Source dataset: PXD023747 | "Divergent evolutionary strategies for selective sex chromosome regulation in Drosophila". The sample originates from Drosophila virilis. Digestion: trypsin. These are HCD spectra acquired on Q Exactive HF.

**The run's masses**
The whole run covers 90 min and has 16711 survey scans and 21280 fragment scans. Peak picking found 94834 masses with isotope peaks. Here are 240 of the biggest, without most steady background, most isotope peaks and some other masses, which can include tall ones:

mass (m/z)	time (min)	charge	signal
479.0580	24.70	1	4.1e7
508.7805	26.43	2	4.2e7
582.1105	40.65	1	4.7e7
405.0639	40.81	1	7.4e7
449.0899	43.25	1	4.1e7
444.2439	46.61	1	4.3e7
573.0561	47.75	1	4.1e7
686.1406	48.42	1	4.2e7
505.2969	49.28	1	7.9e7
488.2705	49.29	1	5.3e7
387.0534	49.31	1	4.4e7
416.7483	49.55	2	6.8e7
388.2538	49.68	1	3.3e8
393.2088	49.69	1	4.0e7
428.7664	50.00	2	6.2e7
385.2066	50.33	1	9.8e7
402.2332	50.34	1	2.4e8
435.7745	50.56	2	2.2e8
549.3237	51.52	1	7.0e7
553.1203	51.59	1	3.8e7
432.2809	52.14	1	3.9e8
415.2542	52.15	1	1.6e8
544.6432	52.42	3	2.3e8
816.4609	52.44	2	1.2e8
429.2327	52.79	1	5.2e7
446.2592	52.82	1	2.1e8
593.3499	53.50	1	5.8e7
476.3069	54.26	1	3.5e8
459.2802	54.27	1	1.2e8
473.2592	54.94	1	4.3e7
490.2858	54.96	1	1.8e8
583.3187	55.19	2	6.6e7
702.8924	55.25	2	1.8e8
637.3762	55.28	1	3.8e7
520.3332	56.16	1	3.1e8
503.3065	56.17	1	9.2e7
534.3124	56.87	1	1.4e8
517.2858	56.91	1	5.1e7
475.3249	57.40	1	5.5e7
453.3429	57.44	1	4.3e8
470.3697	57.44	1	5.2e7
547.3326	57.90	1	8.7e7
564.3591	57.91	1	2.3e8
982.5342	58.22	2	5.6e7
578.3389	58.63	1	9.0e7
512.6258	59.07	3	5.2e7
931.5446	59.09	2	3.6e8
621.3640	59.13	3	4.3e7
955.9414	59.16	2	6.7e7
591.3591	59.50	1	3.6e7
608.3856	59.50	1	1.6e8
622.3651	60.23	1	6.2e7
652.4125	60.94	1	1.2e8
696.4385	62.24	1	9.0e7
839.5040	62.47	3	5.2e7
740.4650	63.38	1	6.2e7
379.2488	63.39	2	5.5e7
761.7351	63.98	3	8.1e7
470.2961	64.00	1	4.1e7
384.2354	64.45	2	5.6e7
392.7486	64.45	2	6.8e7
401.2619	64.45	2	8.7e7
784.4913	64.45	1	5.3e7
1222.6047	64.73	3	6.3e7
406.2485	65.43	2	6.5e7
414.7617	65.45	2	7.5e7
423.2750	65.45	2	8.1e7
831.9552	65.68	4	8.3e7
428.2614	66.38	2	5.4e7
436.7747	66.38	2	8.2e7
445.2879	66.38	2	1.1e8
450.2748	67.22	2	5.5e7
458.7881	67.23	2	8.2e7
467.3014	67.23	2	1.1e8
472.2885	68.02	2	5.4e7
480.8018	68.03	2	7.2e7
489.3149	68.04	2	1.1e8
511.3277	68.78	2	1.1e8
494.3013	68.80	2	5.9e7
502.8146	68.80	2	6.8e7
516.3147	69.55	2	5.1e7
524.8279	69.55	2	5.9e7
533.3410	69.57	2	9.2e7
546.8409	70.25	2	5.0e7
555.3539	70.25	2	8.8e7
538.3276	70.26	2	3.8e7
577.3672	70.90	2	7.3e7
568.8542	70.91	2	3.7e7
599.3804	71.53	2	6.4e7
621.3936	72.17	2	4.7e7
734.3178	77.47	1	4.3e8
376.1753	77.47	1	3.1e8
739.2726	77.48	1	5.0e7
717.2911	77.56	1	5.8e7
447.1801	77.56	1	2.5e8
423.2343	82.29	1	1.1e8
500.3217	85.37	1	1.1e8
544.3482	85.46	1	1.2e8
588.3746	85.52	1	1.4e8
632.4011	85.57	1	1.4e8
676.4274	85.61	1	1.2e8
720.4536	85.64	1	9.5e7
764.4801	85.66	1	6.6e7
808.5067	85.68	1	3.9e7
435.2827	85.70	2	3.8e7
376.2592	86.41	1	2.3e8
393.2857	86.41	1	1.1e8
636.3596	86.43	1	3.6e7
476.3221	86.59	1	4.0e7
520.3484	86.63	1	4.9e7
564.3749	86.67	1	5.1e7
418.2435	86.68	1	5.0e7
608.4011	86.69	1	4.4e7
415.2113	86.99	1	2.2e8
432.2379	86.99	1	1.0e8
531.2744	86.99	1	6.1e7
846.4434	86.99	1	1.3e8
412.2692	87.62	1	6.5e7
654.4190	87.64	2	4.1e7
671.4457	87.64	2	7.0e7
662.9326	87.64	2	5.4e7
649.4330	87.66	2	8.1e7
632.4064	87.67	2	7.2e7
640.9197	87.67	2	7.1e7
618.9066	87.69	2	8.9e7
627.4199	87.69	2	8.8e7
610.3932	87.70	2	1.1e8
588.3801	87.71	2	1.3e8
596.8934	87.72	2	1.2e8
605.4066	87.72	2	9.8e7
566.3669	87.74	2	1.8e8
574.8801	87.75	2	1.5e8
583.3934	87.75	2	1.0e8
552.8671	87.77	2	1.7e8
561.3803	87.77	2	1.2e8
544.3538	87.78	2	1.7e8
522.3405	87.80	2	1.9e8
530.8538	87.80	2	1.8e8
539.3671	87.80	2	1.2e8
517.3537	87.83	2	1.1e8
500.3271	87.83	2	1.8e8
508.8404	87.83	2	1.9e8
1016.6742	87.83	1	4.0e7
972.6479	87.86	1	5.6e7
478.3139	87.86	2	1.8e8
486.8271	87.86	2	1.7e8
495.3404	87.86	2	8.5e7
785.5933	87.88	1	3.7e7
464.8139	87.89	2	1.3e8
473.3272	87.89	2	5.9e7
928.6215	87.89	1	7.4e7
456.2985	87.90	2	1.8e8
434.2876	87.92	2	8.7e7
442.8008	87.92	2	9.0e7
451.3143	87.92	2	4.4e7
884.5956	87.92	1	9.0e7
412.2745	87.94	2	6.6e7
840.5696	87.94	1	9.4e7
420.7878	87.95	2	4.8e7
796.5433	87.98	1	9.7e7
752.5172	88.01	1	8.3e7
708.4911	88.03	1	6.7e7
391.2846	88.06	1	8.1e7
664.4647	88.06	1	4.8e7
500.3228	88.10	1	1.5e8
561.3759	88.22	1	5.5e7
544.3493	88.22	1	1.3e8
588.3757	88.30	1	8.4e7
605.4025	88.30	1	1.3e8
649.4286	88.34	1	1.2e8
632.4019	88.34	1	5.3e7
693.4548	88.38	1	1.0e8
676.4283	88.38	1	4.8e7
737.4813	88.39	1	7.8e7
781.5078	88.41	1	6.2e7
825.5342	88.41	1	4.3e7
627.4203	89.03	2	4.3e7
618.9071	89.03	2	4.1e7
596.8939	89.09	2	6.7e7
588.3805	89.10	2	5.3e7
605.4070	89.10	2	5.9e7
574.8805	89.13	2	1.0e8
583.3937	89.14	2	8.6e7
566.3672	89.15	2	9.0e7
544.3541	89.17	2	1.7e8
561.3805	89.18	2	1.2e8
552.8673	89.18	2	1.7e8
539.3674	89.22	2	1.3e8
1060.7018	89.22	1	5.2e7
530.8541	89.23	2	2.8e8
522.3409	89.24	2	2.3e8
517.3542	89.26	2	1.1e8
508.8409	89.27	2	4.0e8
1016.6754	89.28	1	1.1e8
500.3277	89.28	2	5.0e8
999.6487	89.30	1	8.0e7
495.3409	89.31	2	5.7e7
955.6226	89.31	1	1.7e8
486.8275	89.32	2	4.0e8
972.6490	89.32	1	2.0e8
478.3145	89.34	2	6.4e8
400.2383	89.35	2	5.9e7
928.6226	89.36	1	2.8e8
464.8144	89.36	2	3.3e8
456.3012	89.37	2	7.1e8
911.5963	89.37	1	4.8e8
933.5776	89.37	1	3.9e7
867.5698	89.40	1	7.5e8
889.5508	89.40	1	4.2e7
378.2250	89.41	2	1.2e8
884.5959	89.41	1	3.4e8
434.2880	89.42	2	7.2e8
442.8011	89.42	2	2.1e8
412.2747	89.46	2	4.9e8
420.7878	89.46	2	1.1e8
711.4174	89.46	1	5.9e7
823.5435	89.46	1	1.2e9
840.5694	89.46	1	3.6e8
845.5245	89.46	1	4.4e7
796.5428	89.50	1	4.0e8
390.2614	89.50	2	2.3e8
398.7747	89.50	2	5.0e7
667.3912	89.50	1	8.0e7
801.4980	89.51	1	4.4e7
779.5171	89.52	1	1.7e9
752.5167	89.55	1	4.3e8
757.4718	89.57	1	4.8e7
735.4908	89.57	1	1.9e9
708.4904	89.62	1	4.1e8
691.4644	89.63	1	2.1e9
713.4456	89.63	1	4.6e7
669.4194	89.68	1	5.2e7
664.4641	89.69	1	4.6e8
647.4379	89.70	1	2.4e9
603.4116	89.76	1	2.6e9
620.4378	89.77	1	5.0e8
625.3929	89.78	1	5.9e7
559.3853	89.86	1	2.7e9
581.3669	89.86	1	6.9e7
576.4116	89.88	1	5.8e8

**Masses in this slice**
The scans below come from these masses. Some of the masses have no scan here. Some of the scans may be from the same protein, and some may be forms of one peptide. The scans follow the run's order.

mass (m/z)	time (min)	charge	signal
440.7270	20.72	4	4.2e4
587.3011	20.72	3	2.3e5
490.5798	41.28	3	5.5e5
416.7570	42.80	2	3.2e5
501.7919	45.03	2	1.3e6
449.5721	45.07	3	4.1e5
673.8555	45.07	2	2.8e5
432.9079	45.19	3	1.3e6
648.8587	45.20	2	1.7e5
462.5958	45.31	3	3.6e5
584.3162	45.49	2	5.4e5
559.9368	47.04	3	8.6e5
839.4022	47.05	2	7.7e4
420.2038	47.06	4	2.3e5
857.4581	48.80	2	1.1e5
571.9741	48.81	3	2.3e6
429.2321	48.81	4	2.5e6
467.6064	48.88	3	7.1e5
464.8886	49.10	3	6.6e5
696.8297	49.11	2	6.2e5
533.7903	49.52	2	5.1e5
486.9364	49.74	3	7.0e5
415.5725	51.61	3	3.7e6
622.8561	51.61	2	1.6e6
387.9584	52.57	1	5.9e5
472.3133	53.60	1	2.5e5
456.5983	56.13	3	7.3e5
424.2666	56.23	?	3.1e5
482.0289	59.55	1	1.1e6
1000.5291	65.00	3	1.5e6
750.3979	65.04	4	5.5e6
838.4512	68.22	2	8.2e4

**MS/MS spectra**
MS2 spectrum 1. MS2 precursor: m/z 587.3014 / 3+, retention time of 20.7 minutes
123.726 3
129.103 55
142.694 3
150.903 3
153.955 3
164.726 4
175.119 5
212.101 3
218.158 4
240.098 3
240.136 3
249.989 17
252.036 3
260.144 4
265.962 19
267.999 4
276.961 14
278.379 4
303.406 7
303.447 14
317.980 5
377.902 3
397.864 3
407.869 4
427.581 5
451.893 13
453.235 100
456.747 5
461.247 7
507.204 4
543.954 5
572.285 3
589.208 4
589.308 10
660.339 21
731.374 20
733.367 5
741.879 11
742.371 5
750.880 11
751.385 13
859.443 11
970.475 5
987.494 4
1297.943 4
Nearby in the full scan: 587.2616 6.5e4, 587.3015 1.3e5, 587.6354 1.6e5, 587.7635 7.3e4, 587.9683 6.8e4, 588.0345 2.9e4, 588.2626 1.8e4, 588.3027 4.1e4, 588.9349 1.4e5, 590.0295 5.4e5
Putative peptide: MKEQQKQQAAQQASR (confidence 0.99)
Protein: Uncharacterized protein (Dvir\GJ16438, B4M7J3)
Fragment ions: 175.119 [y1], 461.247 [y4], 589.308 [y5], 660.339 [y6], 731.374 [y7], 859.443 [y8], 987.494 [y9], 750.880 [y13(2+)], 260.144 [b2], 572.285 [y5-17], 970.475 [y9-17], 741.879 [y13-18(2+)], 742.371 [y13-17(2+)], 751.385 [y13(2+)+i]

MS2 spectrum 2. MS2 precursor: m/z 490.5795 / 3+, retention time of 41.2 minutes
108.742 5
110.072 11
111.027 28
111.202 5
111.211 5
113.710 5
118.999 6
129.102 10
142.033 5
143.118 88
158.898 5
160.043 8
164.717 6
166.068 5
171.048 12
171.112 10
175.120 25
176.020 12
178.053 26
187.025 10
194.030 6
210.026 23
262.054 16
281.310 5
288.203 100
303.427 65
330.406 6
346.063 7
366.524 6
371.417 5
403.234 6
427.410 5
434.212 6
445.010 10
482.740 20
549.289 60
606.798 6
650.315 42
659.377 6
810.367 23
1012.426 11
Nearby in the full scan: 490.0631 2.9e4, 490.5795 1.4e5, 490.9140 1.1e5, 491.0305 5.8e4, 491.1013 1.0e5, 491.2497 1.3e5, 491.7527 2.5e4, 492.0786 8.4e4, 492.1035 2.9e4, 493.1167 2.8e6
Putative peptide: unidentified

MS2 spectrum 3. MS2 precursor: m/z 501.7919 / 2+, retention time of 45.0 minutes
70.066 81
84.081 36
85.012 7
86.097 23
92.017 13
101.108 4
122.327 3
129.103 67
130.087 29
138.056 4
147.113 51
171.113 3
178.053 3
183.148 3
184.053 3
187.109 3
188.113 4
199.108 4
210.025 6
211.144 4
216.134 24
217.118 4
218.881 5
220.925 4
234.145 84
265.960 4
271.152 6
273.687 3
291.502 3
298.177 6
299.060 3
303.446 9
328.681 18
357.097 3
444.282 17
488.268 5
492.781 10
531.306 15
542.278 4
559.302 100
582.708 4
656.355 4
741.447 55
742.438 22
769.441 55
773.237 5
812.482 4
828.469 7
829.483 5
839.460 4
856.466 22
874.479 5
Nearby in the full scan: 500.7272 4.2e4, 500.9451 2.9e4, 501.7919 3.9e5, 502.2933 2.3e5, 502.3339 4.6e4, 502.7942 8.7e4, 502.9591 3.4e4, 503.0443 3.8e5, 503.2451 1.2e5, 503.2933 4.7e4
Putative peptide: RLMSAPLSK (confidence 0.99)
Protein: KOW domain-containing protein (Dvir\GJ11849, B4LD51)
Fragment ions: 147.113 [y1], 234.145 [y2], 444.282 [y4], 488.268 [b4], 559.302 [b5], 656.355 [b6], 328.681 [b6(2+)], 769.441 [b7], 856.466 [b8], 129.103 [y1-18], 130.087 [y1-17], 216.134 [y2-18], 217.118 [y2-17], 828.469 [y8-18], 542.278 [b5-17], 271.152 [b5-18(2+)], 531.306 [a5], 741.447 [a7], 183.148 [int(PL-28)], 211.144 [int(PL)], 298.177 [int(PLS)], 70.066 [imm. P], 84.081 [imm. K-17], 86.097 [imm. L/I], 101.108 [imm. K]

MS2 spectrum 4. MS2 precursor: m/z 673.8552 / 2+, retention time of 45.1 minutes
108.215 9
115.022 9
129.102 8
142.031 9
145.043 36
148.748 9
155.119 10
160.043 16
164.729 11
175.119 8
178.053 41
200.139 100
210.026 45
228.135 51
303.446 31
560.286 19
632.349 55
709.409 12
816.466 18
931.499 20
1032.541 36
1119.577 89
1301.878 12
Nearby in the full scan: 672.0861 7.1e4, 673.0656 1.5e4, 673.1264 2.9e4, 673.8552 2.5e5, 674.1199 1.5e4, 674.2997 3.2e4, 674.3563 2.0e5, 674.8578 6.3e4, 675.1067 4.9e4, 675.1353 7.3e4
Putative peptide: NLSTDALGNTKGR (confidence 0.99)
Protein: Ribosome production factor 2 homolog (Dvir\GJ22542, B4M0W7)
Fragment ions: 175.119 [y1], 632.349 [y6], 816.466 [y8], 931.499 [y9], 1032.541 [y10], 1119.577 [y11], 560.286 [y11(2+)], 228.135 [b2], 200.139 [a2]

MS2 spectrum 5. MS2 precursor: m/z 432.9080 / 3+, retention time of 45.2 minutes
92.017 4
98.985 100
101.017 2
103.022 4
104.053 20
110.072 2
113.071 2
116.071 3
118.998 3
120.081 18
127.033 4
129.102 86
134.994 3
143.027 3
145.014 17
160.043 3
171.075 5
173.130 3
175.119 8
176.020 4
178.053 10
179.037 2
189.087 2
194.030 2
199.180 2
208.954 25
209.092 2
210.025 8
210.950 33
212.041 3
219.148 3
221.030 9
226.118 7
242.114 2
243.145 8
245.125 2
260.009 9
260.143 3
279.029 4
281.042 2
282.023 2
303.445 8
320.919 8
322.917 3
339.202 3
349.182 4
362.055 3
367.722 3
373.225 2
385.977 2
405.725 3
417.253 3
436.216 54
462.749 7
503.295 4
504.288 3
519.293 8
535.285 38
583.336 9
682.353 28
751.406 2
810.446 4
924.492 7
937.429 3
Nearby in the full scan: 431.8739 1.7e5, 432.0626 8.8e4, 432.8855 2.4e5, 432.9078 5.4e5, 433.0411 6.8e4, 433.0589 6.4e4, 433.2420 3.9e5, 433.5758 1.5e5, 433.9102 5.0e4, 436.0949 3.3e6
Putative peptide: MKLNKFVSSSR (confidence 0.99)
Protein: KOW domain-containing protein (Dvir\GJ11849, B4LD51)
Fragment ions: 175.119 [y1], 349.182 [y3], 436.216 [y4], 535.285 [y5], 682.353 [y6], 810.446 [y7], 405.725 [y7(2+)], 924.492 [y8], 462.749 [y8(2+)], 519.293 [y9(2+)], 583.336 [y10(2+)], 260.143 [b2], 373.225 [b3], 245.125 [y2-17], 503.295 [int(LNKF)], 104.053 [imm. M], 120.081 [imm. F]

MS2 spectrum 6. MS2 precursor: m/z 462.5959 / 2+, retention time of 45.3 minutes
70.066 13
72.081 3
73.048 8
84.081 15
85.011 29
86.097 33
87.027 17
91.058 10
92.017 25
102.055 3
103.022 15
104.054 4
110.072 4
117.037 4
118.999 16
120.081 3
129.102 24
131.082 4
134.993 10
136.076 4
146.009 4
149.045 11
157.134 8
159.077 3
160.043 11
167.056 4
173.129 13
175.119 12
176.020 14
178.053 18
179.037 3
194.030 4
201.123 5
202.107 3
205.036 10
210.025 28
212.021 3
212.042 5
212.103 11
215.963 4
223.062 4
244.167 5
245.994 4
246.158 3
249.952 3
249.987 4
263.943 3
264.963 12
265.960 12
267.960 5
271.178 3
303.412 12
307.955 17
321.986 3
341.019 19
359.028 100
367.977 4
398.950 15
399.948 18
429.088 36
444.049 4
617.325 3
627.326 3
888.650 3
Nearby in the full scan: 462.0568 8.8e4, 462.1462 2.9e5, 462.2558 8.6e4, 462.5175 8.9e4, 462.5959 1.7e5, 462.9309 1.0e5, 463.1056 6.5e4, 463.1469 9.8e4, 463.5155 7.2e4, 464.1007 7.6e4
Putative peptide: unassigned

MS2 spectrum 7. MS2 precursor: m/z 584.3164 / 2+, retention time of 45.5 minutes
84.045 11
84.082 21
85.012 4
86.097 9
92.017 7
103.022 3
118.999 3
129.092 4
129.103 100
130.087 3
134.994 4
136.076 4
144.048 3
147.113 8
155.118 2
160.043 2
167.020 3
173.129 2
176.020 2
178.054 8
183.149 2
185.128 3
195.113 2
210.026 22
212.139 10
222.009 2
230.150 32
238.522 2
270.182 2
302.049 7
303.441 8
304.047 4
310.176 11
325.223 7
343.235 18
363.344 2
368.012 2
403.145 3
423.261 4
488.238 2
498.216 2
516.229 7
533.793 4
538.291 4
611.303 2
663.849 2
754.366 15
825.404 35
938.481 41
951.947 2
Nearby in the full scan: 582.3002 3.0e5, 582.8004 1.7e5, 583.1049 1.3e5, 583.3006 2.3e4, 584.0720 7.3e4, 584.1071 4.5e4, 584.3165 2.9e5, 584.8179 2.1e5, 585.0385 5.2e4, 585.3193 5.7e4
Putative peptide: TKIASEDLYK (confidence 0.99)
Protein: Ribosome production factor 2 homolog (Dvir\GJ22542, B4M0W7)
Fragment ions: 147.113 [y1], 310.176 [y2], 423.261 [y3], 538.291 [y4], 754.366 [y6], 825.404 [y7], 938.481 [y8], 533.793 [y9(2+)], 230.150 [b2], 343.235 [b3], 129.103 [y1-18], 130.087 [y1-17], 212.139 [b2-18], 325.223 [b3-18], 185.128 [int(IA)], 403.145 [int(ASED)], 84.045 [imm. E-18], 84.082 [imm. K-17], 86.097 [imm. L/I], 136.076 [imm. Y]

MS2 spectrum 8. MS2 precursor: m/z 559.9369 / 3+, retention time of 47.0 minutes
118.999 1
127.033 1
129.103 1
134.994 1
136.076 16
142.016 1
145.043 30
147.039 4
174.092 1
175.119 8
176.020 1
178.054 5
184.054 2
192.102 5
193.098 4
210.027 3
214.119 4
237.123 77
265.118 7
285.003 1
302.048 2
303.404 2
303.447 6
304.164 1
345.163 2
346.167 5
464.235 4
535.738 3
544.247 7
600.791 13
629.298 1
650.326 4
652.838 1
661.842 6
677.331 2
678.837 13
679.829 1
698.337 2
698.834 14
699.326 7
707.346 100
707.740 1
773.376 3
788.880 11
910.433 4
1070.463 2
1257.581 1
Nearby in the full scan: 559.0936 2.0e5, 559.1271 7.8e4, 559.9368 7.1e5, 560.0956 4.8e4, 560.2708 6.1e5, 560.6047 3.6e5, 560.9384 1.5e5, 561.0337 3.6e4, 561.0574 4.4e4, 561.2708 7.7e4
Putative peptide: TYGGVLC[+57.0215]HGC[+57.0215]LRER (confidence 0.99)
Protein: Large ribosomal subunit protein eL34 (Dvir\GJ23314, B4LYT3)
Fragment ions: 175.119 [y1], 304.164 [y2], 464.235 [y7(2+)], 544.247 [y8(2+)], 600.791 [y9(2+)], 650.326 [y10(2+)], 678.837 [y11(2+)], 707.346 [y12(2+)], 788.880 [y13(2+)], 265.118 [b2], 773.376 [y6-17], 910.433 [y7-17], 1070.463 [y8-17], 535.738 [y8-17(2+)], 698.337 [y12-18(2+)], 698.834 [y12-17(2+)], 237.123 [a2], 214.119 [int(GGV)], 136.076 [imm. Y]

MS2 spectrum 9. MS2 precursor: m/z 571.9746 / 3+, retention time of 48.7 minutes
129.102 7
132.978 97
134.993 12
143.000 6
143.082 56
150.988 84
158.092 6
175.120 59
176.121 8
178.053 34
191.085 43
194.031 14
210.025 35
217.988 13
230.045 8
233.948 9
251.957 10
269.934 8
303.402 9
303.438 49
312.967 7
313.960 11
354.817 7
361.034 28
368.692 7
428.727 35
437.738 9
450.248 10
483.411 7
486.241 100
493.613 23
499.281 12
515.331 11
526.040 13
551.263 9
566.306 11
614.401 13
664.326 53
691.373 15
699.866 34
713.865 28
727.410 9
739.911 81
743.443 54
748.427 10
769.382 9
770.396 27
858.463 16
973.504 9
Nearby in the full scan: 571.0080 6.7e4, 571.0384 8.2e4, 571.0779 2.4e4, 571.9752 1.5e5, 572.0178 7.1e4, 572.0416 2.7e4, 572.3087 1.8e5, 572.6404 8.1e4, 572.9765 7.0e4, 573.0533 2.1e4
Putative peptide: SMPIRRDDEVQVIR (confidence 0.99)
Protein: KOW domain-containing protein (Dvir\GJ11849, B4LD51)
Fragment ions: 175.120 [y1], 515.331 [y4], 614.401 [y5], 743.443 [y6], 858.463 [y7], 973.504 [y8], 748.427 [y12(2+)], 499.281 [y12(3+)], 428.727 [b7(2+)], 486.241 [b8(2+)], 664.326 [b11(2+)], 713.865 [b12(2+)], 770.396 [b13(2+)], 158.092 [y1-17], 739.911 [y12-17(2+)], 191.085 [a2], 566.306 [p-17(3+)], 176.121 [y1+i]

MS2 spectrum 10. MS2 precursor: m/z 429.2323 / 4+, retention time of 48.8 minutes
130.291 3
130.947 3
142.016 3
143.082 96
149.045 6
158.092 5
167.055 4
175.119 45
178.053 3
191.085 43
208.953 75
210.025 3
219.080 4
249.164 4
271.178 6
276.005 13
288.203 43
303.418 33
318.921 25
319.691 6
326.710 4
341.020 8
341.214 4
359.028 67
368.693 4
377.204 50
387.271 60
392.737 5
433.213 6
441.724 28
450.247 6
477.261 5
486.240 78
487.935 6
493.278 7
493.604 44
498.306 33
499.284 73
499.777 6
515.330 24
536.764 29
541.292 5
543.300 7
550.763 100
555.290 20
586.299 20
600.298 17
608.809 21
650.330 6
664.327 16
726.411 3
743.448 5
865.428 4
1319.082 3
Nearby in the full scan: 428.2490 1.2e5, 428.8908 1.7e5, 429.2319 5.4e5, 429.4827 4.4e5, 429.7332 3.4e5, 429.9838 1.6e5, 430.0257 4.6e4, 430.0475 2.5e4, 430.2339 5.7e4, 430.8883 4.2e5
The same neutral mass as scan 9, in a different charge state and at about the same time. Recurring here: scan 9's b8(2+), b11(2+), y1, y4, y6 and y12(3+).
Putative peptide: SMPIRRDDEVQVIR (confidence 0.99)
Protein: KOW domain-containing protein (Dvir\GJ11849, B4LD51)
Fragment ions: 175.119 [y1], 288.203 [y2], 387.271 [y3], 515.330 [y4], 743.448 [y6], 377.204 [y9(3+)], 499.284 [y12(3+)], 219.080 [b2], 486.240 [b8(2+)], 550.763 [b9(2+)], 600.298 [b10(2+)], 664.327 [b11(2+)], 158.092 [y1-17], 271.178 [y2-17], 498.306 [y4-17], 726.411 [y6-17], 191.085 [a2]

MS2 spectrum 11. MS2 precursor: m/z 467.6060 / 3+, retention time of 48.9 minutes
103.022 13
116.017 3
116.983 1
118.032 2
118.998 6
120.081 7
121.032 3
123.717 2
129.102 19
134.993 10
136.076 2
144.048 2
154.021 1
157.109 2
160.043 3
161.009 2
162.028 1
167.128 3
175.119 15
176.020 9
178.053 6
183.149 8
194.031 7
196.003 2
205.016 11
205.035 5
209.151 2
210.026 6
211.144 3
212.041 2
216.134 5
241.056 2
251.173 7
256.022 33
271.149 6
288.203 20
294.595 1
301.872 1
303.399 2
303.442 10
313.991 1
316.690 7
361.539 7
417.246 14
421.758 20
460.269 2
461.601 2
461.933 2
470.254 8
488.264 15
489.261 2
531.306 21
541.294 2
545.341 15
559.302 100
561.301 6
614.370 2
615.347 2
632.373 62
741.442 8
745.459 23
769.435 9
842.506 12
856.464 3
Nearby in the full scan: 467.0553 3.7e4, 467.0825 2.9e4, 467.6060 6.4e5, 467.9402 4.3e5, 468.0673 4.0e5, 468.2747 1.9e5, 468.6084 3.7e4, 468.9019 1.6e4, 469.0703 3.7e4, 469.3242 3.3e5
Compared with scan 3, the neutral mass is about 398.23 Da heavier. The peaks in common include that scan's b4, b5, b7 and b8. Moved by the same mass: that scan's y1 to 545.341 (y4 here), y2 to 632.373 (y5 here), y4 to 842.506 (y7 here).
Putative peptide: RLMSAPLSKELR (confidence 0.99)
Protein: KOW domain-containing protein (Dvir\GJ11849, B4LD51)
Fragment ions: 175.119 [y1], 288.203 [y2], 417.246 [y3], 545.341 [y4], 632.373 [y5], 316.690 [y5(2+)], 745.459 [y6], 842.506 [y7], 421.758 [y7(2+)], 488.264 [b4], 559.302 [b5], 769.435 [b7], 856.464 [b8], 157.109 [y1-18], 615.347 [y5-17], 470.254 [b4-18], 541.294 [b5-18], 271.149 [b5-18(2+)], 460.269 [a4], 531.306 [a5], 741.442 [a7], 461.601 [p-18(3+)], 461.933 [p-17(3+)], 183.149 [int(PL-28)], 211.144 [int(PL)], 216.134 [int(SK)]

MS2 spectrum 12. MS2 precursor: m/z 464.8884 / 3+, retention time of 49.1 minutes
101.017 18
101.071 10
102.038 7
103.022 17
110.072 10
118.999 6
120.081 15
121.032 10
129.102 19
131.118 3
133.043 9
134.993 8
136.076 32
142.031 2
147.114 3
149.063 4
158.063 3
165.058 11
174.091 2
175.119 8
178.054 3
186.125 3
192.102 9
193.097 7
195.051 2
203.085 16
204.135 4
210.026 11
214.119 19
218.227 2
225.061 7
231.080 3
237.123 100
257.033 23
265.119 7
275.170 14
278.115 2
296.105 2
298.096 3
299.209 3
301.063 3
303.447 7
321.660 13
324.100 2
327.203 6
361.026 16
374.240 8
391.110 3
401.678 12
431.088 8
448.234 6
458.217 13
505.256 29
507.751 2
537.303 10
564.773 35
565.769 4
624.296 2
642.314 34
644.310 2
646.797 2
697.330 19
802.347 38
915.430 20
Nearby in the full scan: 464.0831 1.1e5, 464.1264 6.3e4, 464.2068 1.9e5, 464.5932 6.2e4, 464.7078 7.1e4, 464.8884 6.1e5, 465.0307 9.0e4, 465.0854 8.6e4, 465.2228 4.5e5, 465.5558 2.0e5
Compared with scan 8, the neutral mass is about 285.15 Da lighter. The peaks in common include that scan's b2 and y1. Shifted by that mass, divided by the ion's charge: scan 8's y7(2+) to 321.660 (y5(2+) here), y8(2+) to 401.678 (y6(2+) here), y9(2+) to 458.217 (y7(2+) here), y10(2+) to 507.751 (y8(2+) here), y12(2+) to 564.773 (y10(2+) here).
Putative peptide: TYGGVLC[+57.0215]HGC[+57.0215]LR (confidence 0.99)
Protein: Large ribosomal subunit protein eL34 (Dvir\GJ23314, B4LYT3)
Fragment ions: 175.119 [y1], 448.234 [y3], 505.256 [y4], 642.314 [y5], 321.660 [y5(2+)], 802.347 [y6], 401.678 [y6(2+)], 915.430 [y7], 458.217 [y7(2+)], 507.751 [y8(2+)], 564.773 [y10(2+)], 265.119 [b2], 237.123 [a2], 214.119 [int(GGV)], 278.115 [int(YGG)], 298.096 [int(C[+57.0215]H)], 327.203 [int(GGVL)], 110.072 [imm. H], 133.043 [imm. C(cam)], 136.076 [imm. Y]

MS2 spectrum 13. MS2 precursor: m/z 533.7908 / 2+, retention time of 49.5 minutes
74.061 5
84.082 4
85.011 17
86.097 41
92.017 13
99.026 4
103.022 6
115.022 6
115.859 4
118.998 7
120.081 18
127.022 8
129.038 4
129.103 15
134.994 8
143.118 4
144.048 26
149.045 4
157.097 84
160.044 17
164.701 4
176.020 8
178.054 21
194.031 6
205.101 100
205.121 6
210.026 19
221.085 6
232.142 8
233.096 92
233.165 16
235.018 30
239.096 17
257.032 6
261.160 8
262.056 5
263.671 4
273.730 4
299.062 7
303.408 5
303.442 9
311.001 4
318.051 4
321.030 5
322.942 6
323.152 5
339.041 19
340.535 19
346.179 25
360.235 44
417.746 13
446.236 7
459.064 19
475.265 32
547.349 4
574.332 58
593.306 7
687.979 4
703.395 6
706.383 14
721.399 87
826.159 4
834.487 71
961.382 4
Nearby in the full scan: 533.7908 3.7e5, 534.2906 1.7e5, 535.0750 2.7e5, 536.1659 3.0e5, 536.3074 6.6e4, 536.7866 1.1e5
Putative peptide: TMLFVDGRK (confidence 0.99)
Protein: Ribosome production factor 2 homolog (Dvir\GJ22542, B4M0W7)
Fragment ions: 360.235 [y3], 475.265 [y4], 574.332 [y5], 721.399 [y6], 834.487 [y7], 417.746 [y7(2+)], 233.096 [b2], 346.179 [b3], 129.103 [y1-18], 703.395 [y6-18], 74.061 [a1], 205.101 [a2], 233.165 [int(LF-28)], 261.160 [int(LF)], 84.082 [imm. K-17], 86.097 [imm. L/I], 120.081 [imm. F]

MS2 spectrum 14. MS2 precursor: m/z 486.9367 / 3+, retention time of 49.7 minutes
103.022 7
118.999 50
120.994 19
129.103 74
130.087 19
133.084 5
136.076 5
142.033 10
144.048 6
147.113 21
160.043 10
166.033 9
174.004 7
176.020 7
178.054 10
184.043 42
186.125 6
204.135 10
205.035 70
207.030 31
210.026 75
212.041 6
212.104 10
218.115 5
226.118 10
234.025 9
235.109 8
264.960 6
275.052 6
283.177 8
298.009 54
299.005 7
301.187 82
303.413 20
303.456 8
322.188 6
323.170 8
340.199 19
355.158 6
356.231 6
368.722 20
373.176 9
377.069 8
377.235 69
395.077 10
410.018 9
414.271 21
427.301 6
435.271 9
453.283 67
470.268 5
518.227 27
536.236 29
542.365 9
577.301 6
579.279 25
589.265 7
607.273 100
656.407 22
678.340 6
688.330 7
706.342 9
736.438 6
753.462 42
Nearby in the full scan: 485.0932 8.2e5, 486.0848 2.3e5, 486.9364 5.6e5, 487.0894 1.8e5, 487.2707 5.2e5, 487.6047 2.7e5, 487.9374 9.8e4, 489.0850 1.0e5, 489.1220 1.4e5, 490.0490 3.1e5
Putative peptide: [+42.0106]-SDKYAVPNKLPGK (confidence 0.99)
Protein: Ribosomal protein L30 ferredoxin-like fold domain-containing protein (Dvir\GJ17314, B4LUH6)
Fragment ions: 147.113 [y1], 204.135 [y2], 301.187 [y3], 414.271 [y4], 542.365 [y5], 656.407 [y6], 753.462 [y7], 377.235 [y7(2+)], 373.176 [b3], 536.236 [b4], 607.273 [b5], 706.342 [b6], 129.103 [y1-18], 130.087 [y1-17], 186.125 [y2-18], 283.177 [y3-18], 736.438 [y7-17], 368.722 [y7-17(2+)], 355.158 [b3-18], 518.227 [b4-18], 589.265 [b5-18], 688.330 [b6-18], 579.279 [a5], 340.199 [int(PNK)], 356.231 [int(NKL)], 453.283 [int(PNKL)], 136.076 [imm. Y]

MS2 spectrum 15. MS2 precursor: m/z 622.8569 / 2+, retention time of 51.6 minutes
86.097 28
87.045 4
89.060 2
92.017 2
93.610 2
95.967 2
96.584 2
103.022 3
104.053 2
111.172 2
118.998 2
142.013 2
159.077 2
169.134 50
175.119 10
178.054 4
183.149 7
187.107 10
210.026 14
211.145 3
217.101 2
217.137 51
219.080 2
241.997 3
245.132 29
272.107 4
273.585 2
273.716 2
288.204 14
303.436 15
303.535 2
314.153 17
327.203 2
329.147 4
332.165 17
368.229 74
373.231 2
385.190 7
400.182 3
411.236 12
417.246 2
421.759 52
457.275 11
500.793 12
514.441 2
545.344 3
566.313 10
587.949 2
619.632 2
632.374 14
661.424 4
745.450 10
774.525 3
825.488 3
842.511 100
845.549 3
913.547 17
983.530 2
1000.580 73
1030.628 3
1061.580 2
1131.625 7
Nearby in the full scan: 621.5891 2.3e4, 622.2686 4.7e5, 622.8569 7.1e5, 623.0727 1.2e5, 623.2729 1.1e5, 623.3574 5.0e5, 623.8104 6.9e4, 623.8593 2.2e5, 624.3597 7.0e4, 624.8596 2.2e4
Compared with scan 11, the neutral mass is about 156.10 Da lighter. The peaks in common include that scan's y1, y2, y3, y4, y5, y6, y7 and y7(2+). Moved by the same mass: that scan's b4 to 332.165 (b3 here).
Putative peptide: LMSAPLSKELR (confidence 0.99)
Protein: KOW domain-containing protein (Dvir\GJ11849, B4LD51)
Fragment ions: 175.119 [y1], 288.204 [y2], 417.246 [y3], 545.344 [y4], 632.374 [y5], 745.450 [y6], 373.231 [y6(2+)], 842.511 [y7], 421.759 [y7(2+)], 913.547 [y8], 457.275 [y8(2+)], 1000.580 [y9], 500.793 [y9(2+)], 1131.625 [y10], 566.313 [y10(2+)], 245.132 [b2], 332.165 [b3], 825.488 [y7-17], 314.153 [b3-18], 385.190 [b4-18], 217.137 [a2], 159.077 [int(SA)], 183.149 [int(PL-28)], 211.145 [int(PL)], 219.080 [int(MS)], 86.097 [imm. L/I], 104.053 [imm. M]

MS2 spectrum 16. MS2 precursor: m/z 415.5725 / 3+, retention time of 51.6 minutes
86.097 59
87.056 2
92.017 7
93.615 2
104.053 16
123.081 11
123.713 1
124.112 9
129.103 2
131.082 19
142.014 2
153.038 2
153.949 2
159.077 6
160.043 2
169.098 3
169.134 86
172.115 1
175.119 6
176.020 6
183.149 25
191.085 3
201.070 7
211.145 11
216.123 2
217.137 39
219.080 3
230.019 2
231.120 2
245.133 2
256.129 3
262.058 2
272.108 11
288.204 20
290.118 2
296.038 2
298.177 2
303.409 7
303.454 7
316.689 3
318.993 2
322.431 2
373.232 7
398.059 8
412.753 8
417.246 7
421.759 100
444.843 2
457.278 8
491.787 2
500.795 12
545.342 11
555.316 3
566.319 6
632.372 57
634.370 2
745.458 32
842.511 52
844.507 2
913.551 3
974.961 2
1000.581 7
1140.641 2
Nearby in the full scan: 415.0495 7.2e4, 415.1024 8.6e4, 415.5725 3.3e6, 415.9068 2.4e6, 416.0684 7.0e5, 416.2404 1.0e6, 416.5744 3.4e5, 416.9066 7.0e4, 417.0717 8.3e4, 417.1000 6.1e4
Same neutral mass as scan 15, at another charge and at about the same time. The peaks in common include scan 15's y6(2+), y7, y7(2+), y8, y8(2+), y9, y9(2+) and y10(2+).
Putative peptide: LMSAPLSKELR (confidence 0.99)
Protein: KOW domain-containing protein (Dvir\GJ11849, B4LD51)
Fragment ions: 175.119 [y1], 288.204 [y2], 417.246 [y3], 545.342 [y4], 632.372 [y5], 316.689 [y5(2+)], 745.458 [y6], 373.232 [y6(2+)], 842.511 [y7], 421.759 [y7(2+)], 913.551 [y8], 457.278 [y8(2+)], 1000.581 [y9], 500.795 [y9(2+)], 566.319 [y10(2+)], 245.133 [b2], 412.753 [y7-18(2+)], 491.787 [y9-18(2+)], 217.137 [a2], 131.082 [int(SA-28)], 159.077 [int(SA)], 169.098 [int(AP)], 183.149 [int(PL-28)], 191.085 [int(MS-28)], 201.070 [int(MS-18)], 211.145 [int(PL)], 219.080 [int(MS)], 256.129 [int(SAP)], 272.108 [int(MSA-18)], 290.118 [int(MSA)], 298.177 [int(PLS)], 555.316 [int(PLSKE)], 86.097 [imm. L/I], 104.053 [imm. M]

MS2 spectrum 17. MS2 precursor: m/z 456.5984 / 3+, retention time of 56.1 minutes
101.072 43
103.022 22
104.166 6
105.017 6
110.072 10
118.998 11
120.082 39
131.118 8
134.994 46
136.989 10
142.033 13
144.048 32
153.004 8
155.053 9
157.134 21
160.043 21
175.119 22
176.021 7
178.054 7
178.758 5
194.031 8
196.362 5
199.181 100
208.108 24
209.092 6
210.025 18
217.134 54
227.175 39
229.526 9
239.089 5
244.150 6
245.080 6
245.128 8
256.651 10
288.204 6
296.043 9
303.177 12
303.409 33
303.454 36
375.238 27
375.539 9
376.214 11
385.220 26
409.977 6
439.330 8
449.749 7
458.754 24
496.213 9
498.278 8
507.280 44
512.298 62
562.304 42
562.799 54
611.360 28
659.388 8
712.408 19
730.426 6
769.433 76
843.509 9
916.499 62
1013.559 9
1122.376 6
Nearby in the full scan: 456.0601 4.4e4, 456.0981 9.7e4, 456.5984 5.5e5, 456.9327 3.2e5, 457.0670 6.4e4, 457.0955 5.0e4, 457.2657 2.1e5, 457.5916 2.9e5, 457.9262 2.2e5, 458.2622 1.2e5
Putative peptide: LLQPFGTVHSIR (confidence 0.99)
Protein: RRM domain-containing protein (Dvir\GJ23196, B4M006)
Fragment ions: 175.119 [y1], 288.204 [y2], 375.238 [y3], 512.298 [y4], 256.651 [y4(2+)], 611.360 [y5], 712.408 [y6], 769.433 [y7], 385.220 [y7(2+)], 916.499 [y8], 458.754 [y8(2+)], 1013.559 [y9], 507.280 [y9(2+)], 227.175 [b2], 376.214 [y7-18(2+)], 449.749 [y8-18(2+)], 498.278 [y9-18(2+)], 562.304 [y10-18(2+)], 562.799 [y10-17(2+)], 199.181 [a2], 217.134 [int(PF-28)], 245.128 [int(PF)], 101.072 [imm. Q], 110.072 [imm. H], 120.082 [imm. F]

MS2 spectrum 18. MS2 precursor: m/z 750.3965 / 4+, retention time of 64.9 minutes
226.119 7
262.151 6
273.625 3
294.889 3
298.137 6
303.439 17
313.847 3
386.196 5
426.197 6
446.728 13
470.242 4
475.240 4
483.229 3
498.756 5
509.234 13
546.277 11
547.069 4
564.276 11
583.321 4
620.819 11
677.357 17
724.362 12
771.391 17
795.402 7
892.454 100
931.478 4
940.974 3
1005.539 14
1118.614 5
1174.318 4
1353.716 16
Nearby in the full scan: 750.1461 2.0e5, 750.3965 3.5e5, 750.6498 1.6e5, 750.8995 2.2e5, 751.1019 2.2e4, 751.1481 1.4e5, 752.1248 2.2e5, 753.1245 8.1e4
Putative peptide: GPAC[+57.0215]LHTLYNLLLAPFDDLLPSGASVSR at M+1 (confidence 0.55)
Protein: Uncharacterized protein (Dvir\GJ15345, B4MD16), if the peptide is right
Fragment ions: 262.151 [y2], 226.119 [b3], 564.276 [b10(2+)], 620.819 [b11(2+)], 1353.716 [b12], 677.357 [b12(2+)]

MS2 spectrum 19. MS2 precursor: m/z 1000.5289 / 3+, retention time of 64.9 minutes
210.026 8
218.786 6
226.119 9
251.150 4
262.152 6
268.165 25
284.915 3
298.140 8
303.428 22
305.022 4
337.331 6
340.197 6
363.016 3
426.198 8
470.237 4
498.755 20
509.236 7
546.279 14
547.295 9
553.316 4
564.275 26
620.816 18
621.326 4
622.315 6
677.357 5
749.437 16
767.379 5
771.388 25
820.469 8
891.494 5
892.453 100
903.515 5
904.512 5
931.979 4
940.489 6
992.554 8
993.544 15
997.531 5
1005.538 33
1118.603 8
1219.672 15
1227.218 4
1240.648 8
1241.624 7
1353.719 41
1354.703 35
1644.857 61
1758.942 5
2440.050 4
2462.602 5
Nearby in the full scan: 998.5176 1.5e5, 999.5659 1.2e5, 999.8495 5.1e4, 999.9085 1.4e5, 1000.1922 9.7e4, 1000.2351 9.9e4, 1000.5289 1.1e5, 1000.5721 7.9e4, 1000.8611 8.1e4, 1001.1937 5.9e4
Putative peptide: GPAC[+57.0215]LHTLYNLLLAPFDDLLPSGASVSR at M+2 (confidence 0.35)
Protein: Uncharacterized protein (Dvir\GJ15345, B4MD16), if the peptide is right
Fragment ions: 262.152 [y2], 1644.857 [y16], 226.119 [b3], 564.275 [b10(2+)], 620.816 [b11(2+)], 1353.719 [b12], 677.357 [b12(2+)], 891.494 [b16(2+)], 940.489 [b17-17(2+)]

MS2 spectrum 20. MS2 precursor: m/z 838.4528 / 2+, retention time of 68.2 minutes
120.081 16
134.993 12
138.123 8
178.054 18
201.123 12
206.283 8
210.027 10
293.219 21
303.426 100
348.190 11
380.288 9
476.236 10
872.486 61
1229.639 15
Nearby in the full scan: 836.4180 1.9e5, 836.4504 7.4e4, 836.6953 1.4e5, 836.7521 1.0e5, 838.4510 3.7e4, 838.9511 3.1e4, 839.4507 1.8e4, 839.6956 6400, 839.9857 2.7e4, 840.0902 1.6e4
Putative peptide: SIFVDLEPSVIDSVR (confidence 0.90)
Protein: Tubulin alpha chain (Dvir\GJ12031, B4LHQ8)
Fragment ions: 872.486 [y8], 1229.639 [y11], 201.123 [b2], 348.190 [b3], 120.081 [imm. F]

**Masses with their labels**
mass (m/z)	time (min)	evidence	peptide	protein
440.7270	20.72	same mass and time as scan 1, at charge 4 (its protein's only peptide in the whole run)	MKEQQKQQAAQQASR	Uncharacterized protein (B4M7J3) (rests on one peptide)
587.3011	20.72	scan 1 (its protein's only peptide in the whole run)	MKEQQKQQAAQQASR	Uncharacterized protein (B4M7J3) (rests on one peptide)
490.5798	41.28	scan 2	unknown	-
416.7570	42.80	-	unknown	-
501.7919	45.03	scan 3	RLMSAPLSK	KOW domain-containing protein (B4LD51)
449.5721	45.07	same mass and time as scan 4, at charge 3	NLSTDALGNTKGR	Ribosome production factor 2 homolog (B4M0W7)
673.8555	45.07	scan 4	NLSTDALGNTKGR	Ribosome production factor 2 homolog (B4M0W7)
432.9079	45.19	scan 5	MKLNKFVSSSR	KOW domain-containing protein (B4LD51)
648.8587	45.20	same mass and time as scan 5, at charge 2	MKLNKFVSSSR	KOW domain-containing protein (B4LD51)
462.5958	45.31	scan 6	unknown	-
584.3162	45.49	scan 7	TKIASEDLYK	Ribosome production factor 2 homolog (B4M0W7)
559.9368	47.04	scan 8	TYGGVLC[+57.0215]HGC[+57.0215]LRER	Large ribosomal subunit protein eL34 (B4LYT3)
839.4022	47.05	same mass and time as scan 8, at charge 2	TYGGVLC[+57.0215]HGC[+57.0215]LRER	Large ribosomal subunit protein eL34 (B4LYT3)
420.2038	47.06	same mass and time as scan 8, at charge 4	TYGGVLC[+57.0215]HGC[+57.0215]LRER	Large ribosomal subunit protein eL34 (B4LYT3)
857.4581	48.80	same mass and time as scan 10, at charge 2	SMPIRRDDEVQVIR	KOW domain-containing protein (B4LD51)
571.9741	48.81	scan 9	SMPIRRDDEVQVIR	KOW domain-containing protein (B4LD51)
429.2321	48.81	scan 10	SMPIRRDDEVQVIR	KOW domain-containing protein (B4LD51)
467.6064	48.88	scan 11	RLMSAPLSKELR	KOW domain-containing protein (B4LD51)
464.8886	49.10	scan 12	TYGGVLC[+57.0215]HGC[+57.0215]LR	Large ribosomal subunit protein eL34 (B4LYT3)
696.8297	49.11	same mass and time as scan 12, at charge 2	TYGGVLC[+57.0215]HGC[+57.0215]LR	Large ribosomal subunit protein eL34 (B4LYT3)
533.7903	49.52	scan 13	TMLFVDGRK	Ribosome production factor 2 homolog (B4M0W7)
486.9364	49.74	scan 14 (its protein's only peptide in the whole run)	[+42.0106]-SDKYAVPNKLPGK	Ribosomal protein L30 ferredoxin-like fold domain-containing protein (B4LUH6) (rests on one peptide)
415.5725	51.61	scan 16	LMSAPLSKELR	KOW domain-containing protein (B4LD51)
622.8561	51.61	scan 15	LMSAPLSKELR	KOW domain-containing protein (B4LD51)
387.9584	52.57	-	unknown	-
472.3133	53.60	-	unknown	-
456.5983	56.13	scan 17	LLQPFGTVHSIR	RRM domain-containing protein (B4M006)
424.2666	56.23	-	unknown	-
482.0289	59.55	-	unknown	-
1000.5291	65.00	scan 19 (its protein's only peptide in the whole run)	GPAC[+57.0215]LHTLYNLLLAPFDDLLPSGASVSR at M+2 (only a guess)	Uncharacterized protein (B4MD16), if the peptide is right (rests on one peptide)
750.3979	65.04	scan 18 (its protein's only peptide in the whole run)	GPAC[+57.0215]LHTLYNLLLAPFDDLLPSGASVSR at M+1 (uncertain)	Uncharacterized protein (B4MD16), if the peptide is right (rests on one peptide)
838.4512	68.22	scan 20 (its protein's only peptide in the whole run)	SIFVDLEPSVIDSVR	Tubulin alpha chain (B4LHQ8) (rests on one peptide)

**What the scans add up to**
- Scans 3, 5, 9, 10, 11, 15 and 16: 5 peptides of KOW domain-containing protein (Dvir\GJ11849, B4LD51). These scans cover residues 1-11, 28-39 and 46-59 of its 149 residues.
- Scans 4, 7 and 13: 3 peptides of Ribosome production factor 2 homolog (Dvir\GJ22542, B4M0W7). These scans cover residues 31-39, 228-237 and 253-265 of its 314 residues.
- Scans 8 and 12: 2 peptides of Large ribosomal subunit protein eL34 (Dvir\GJ23314, B4LYT3). These scans cover residues 75-88 of its 158 residues.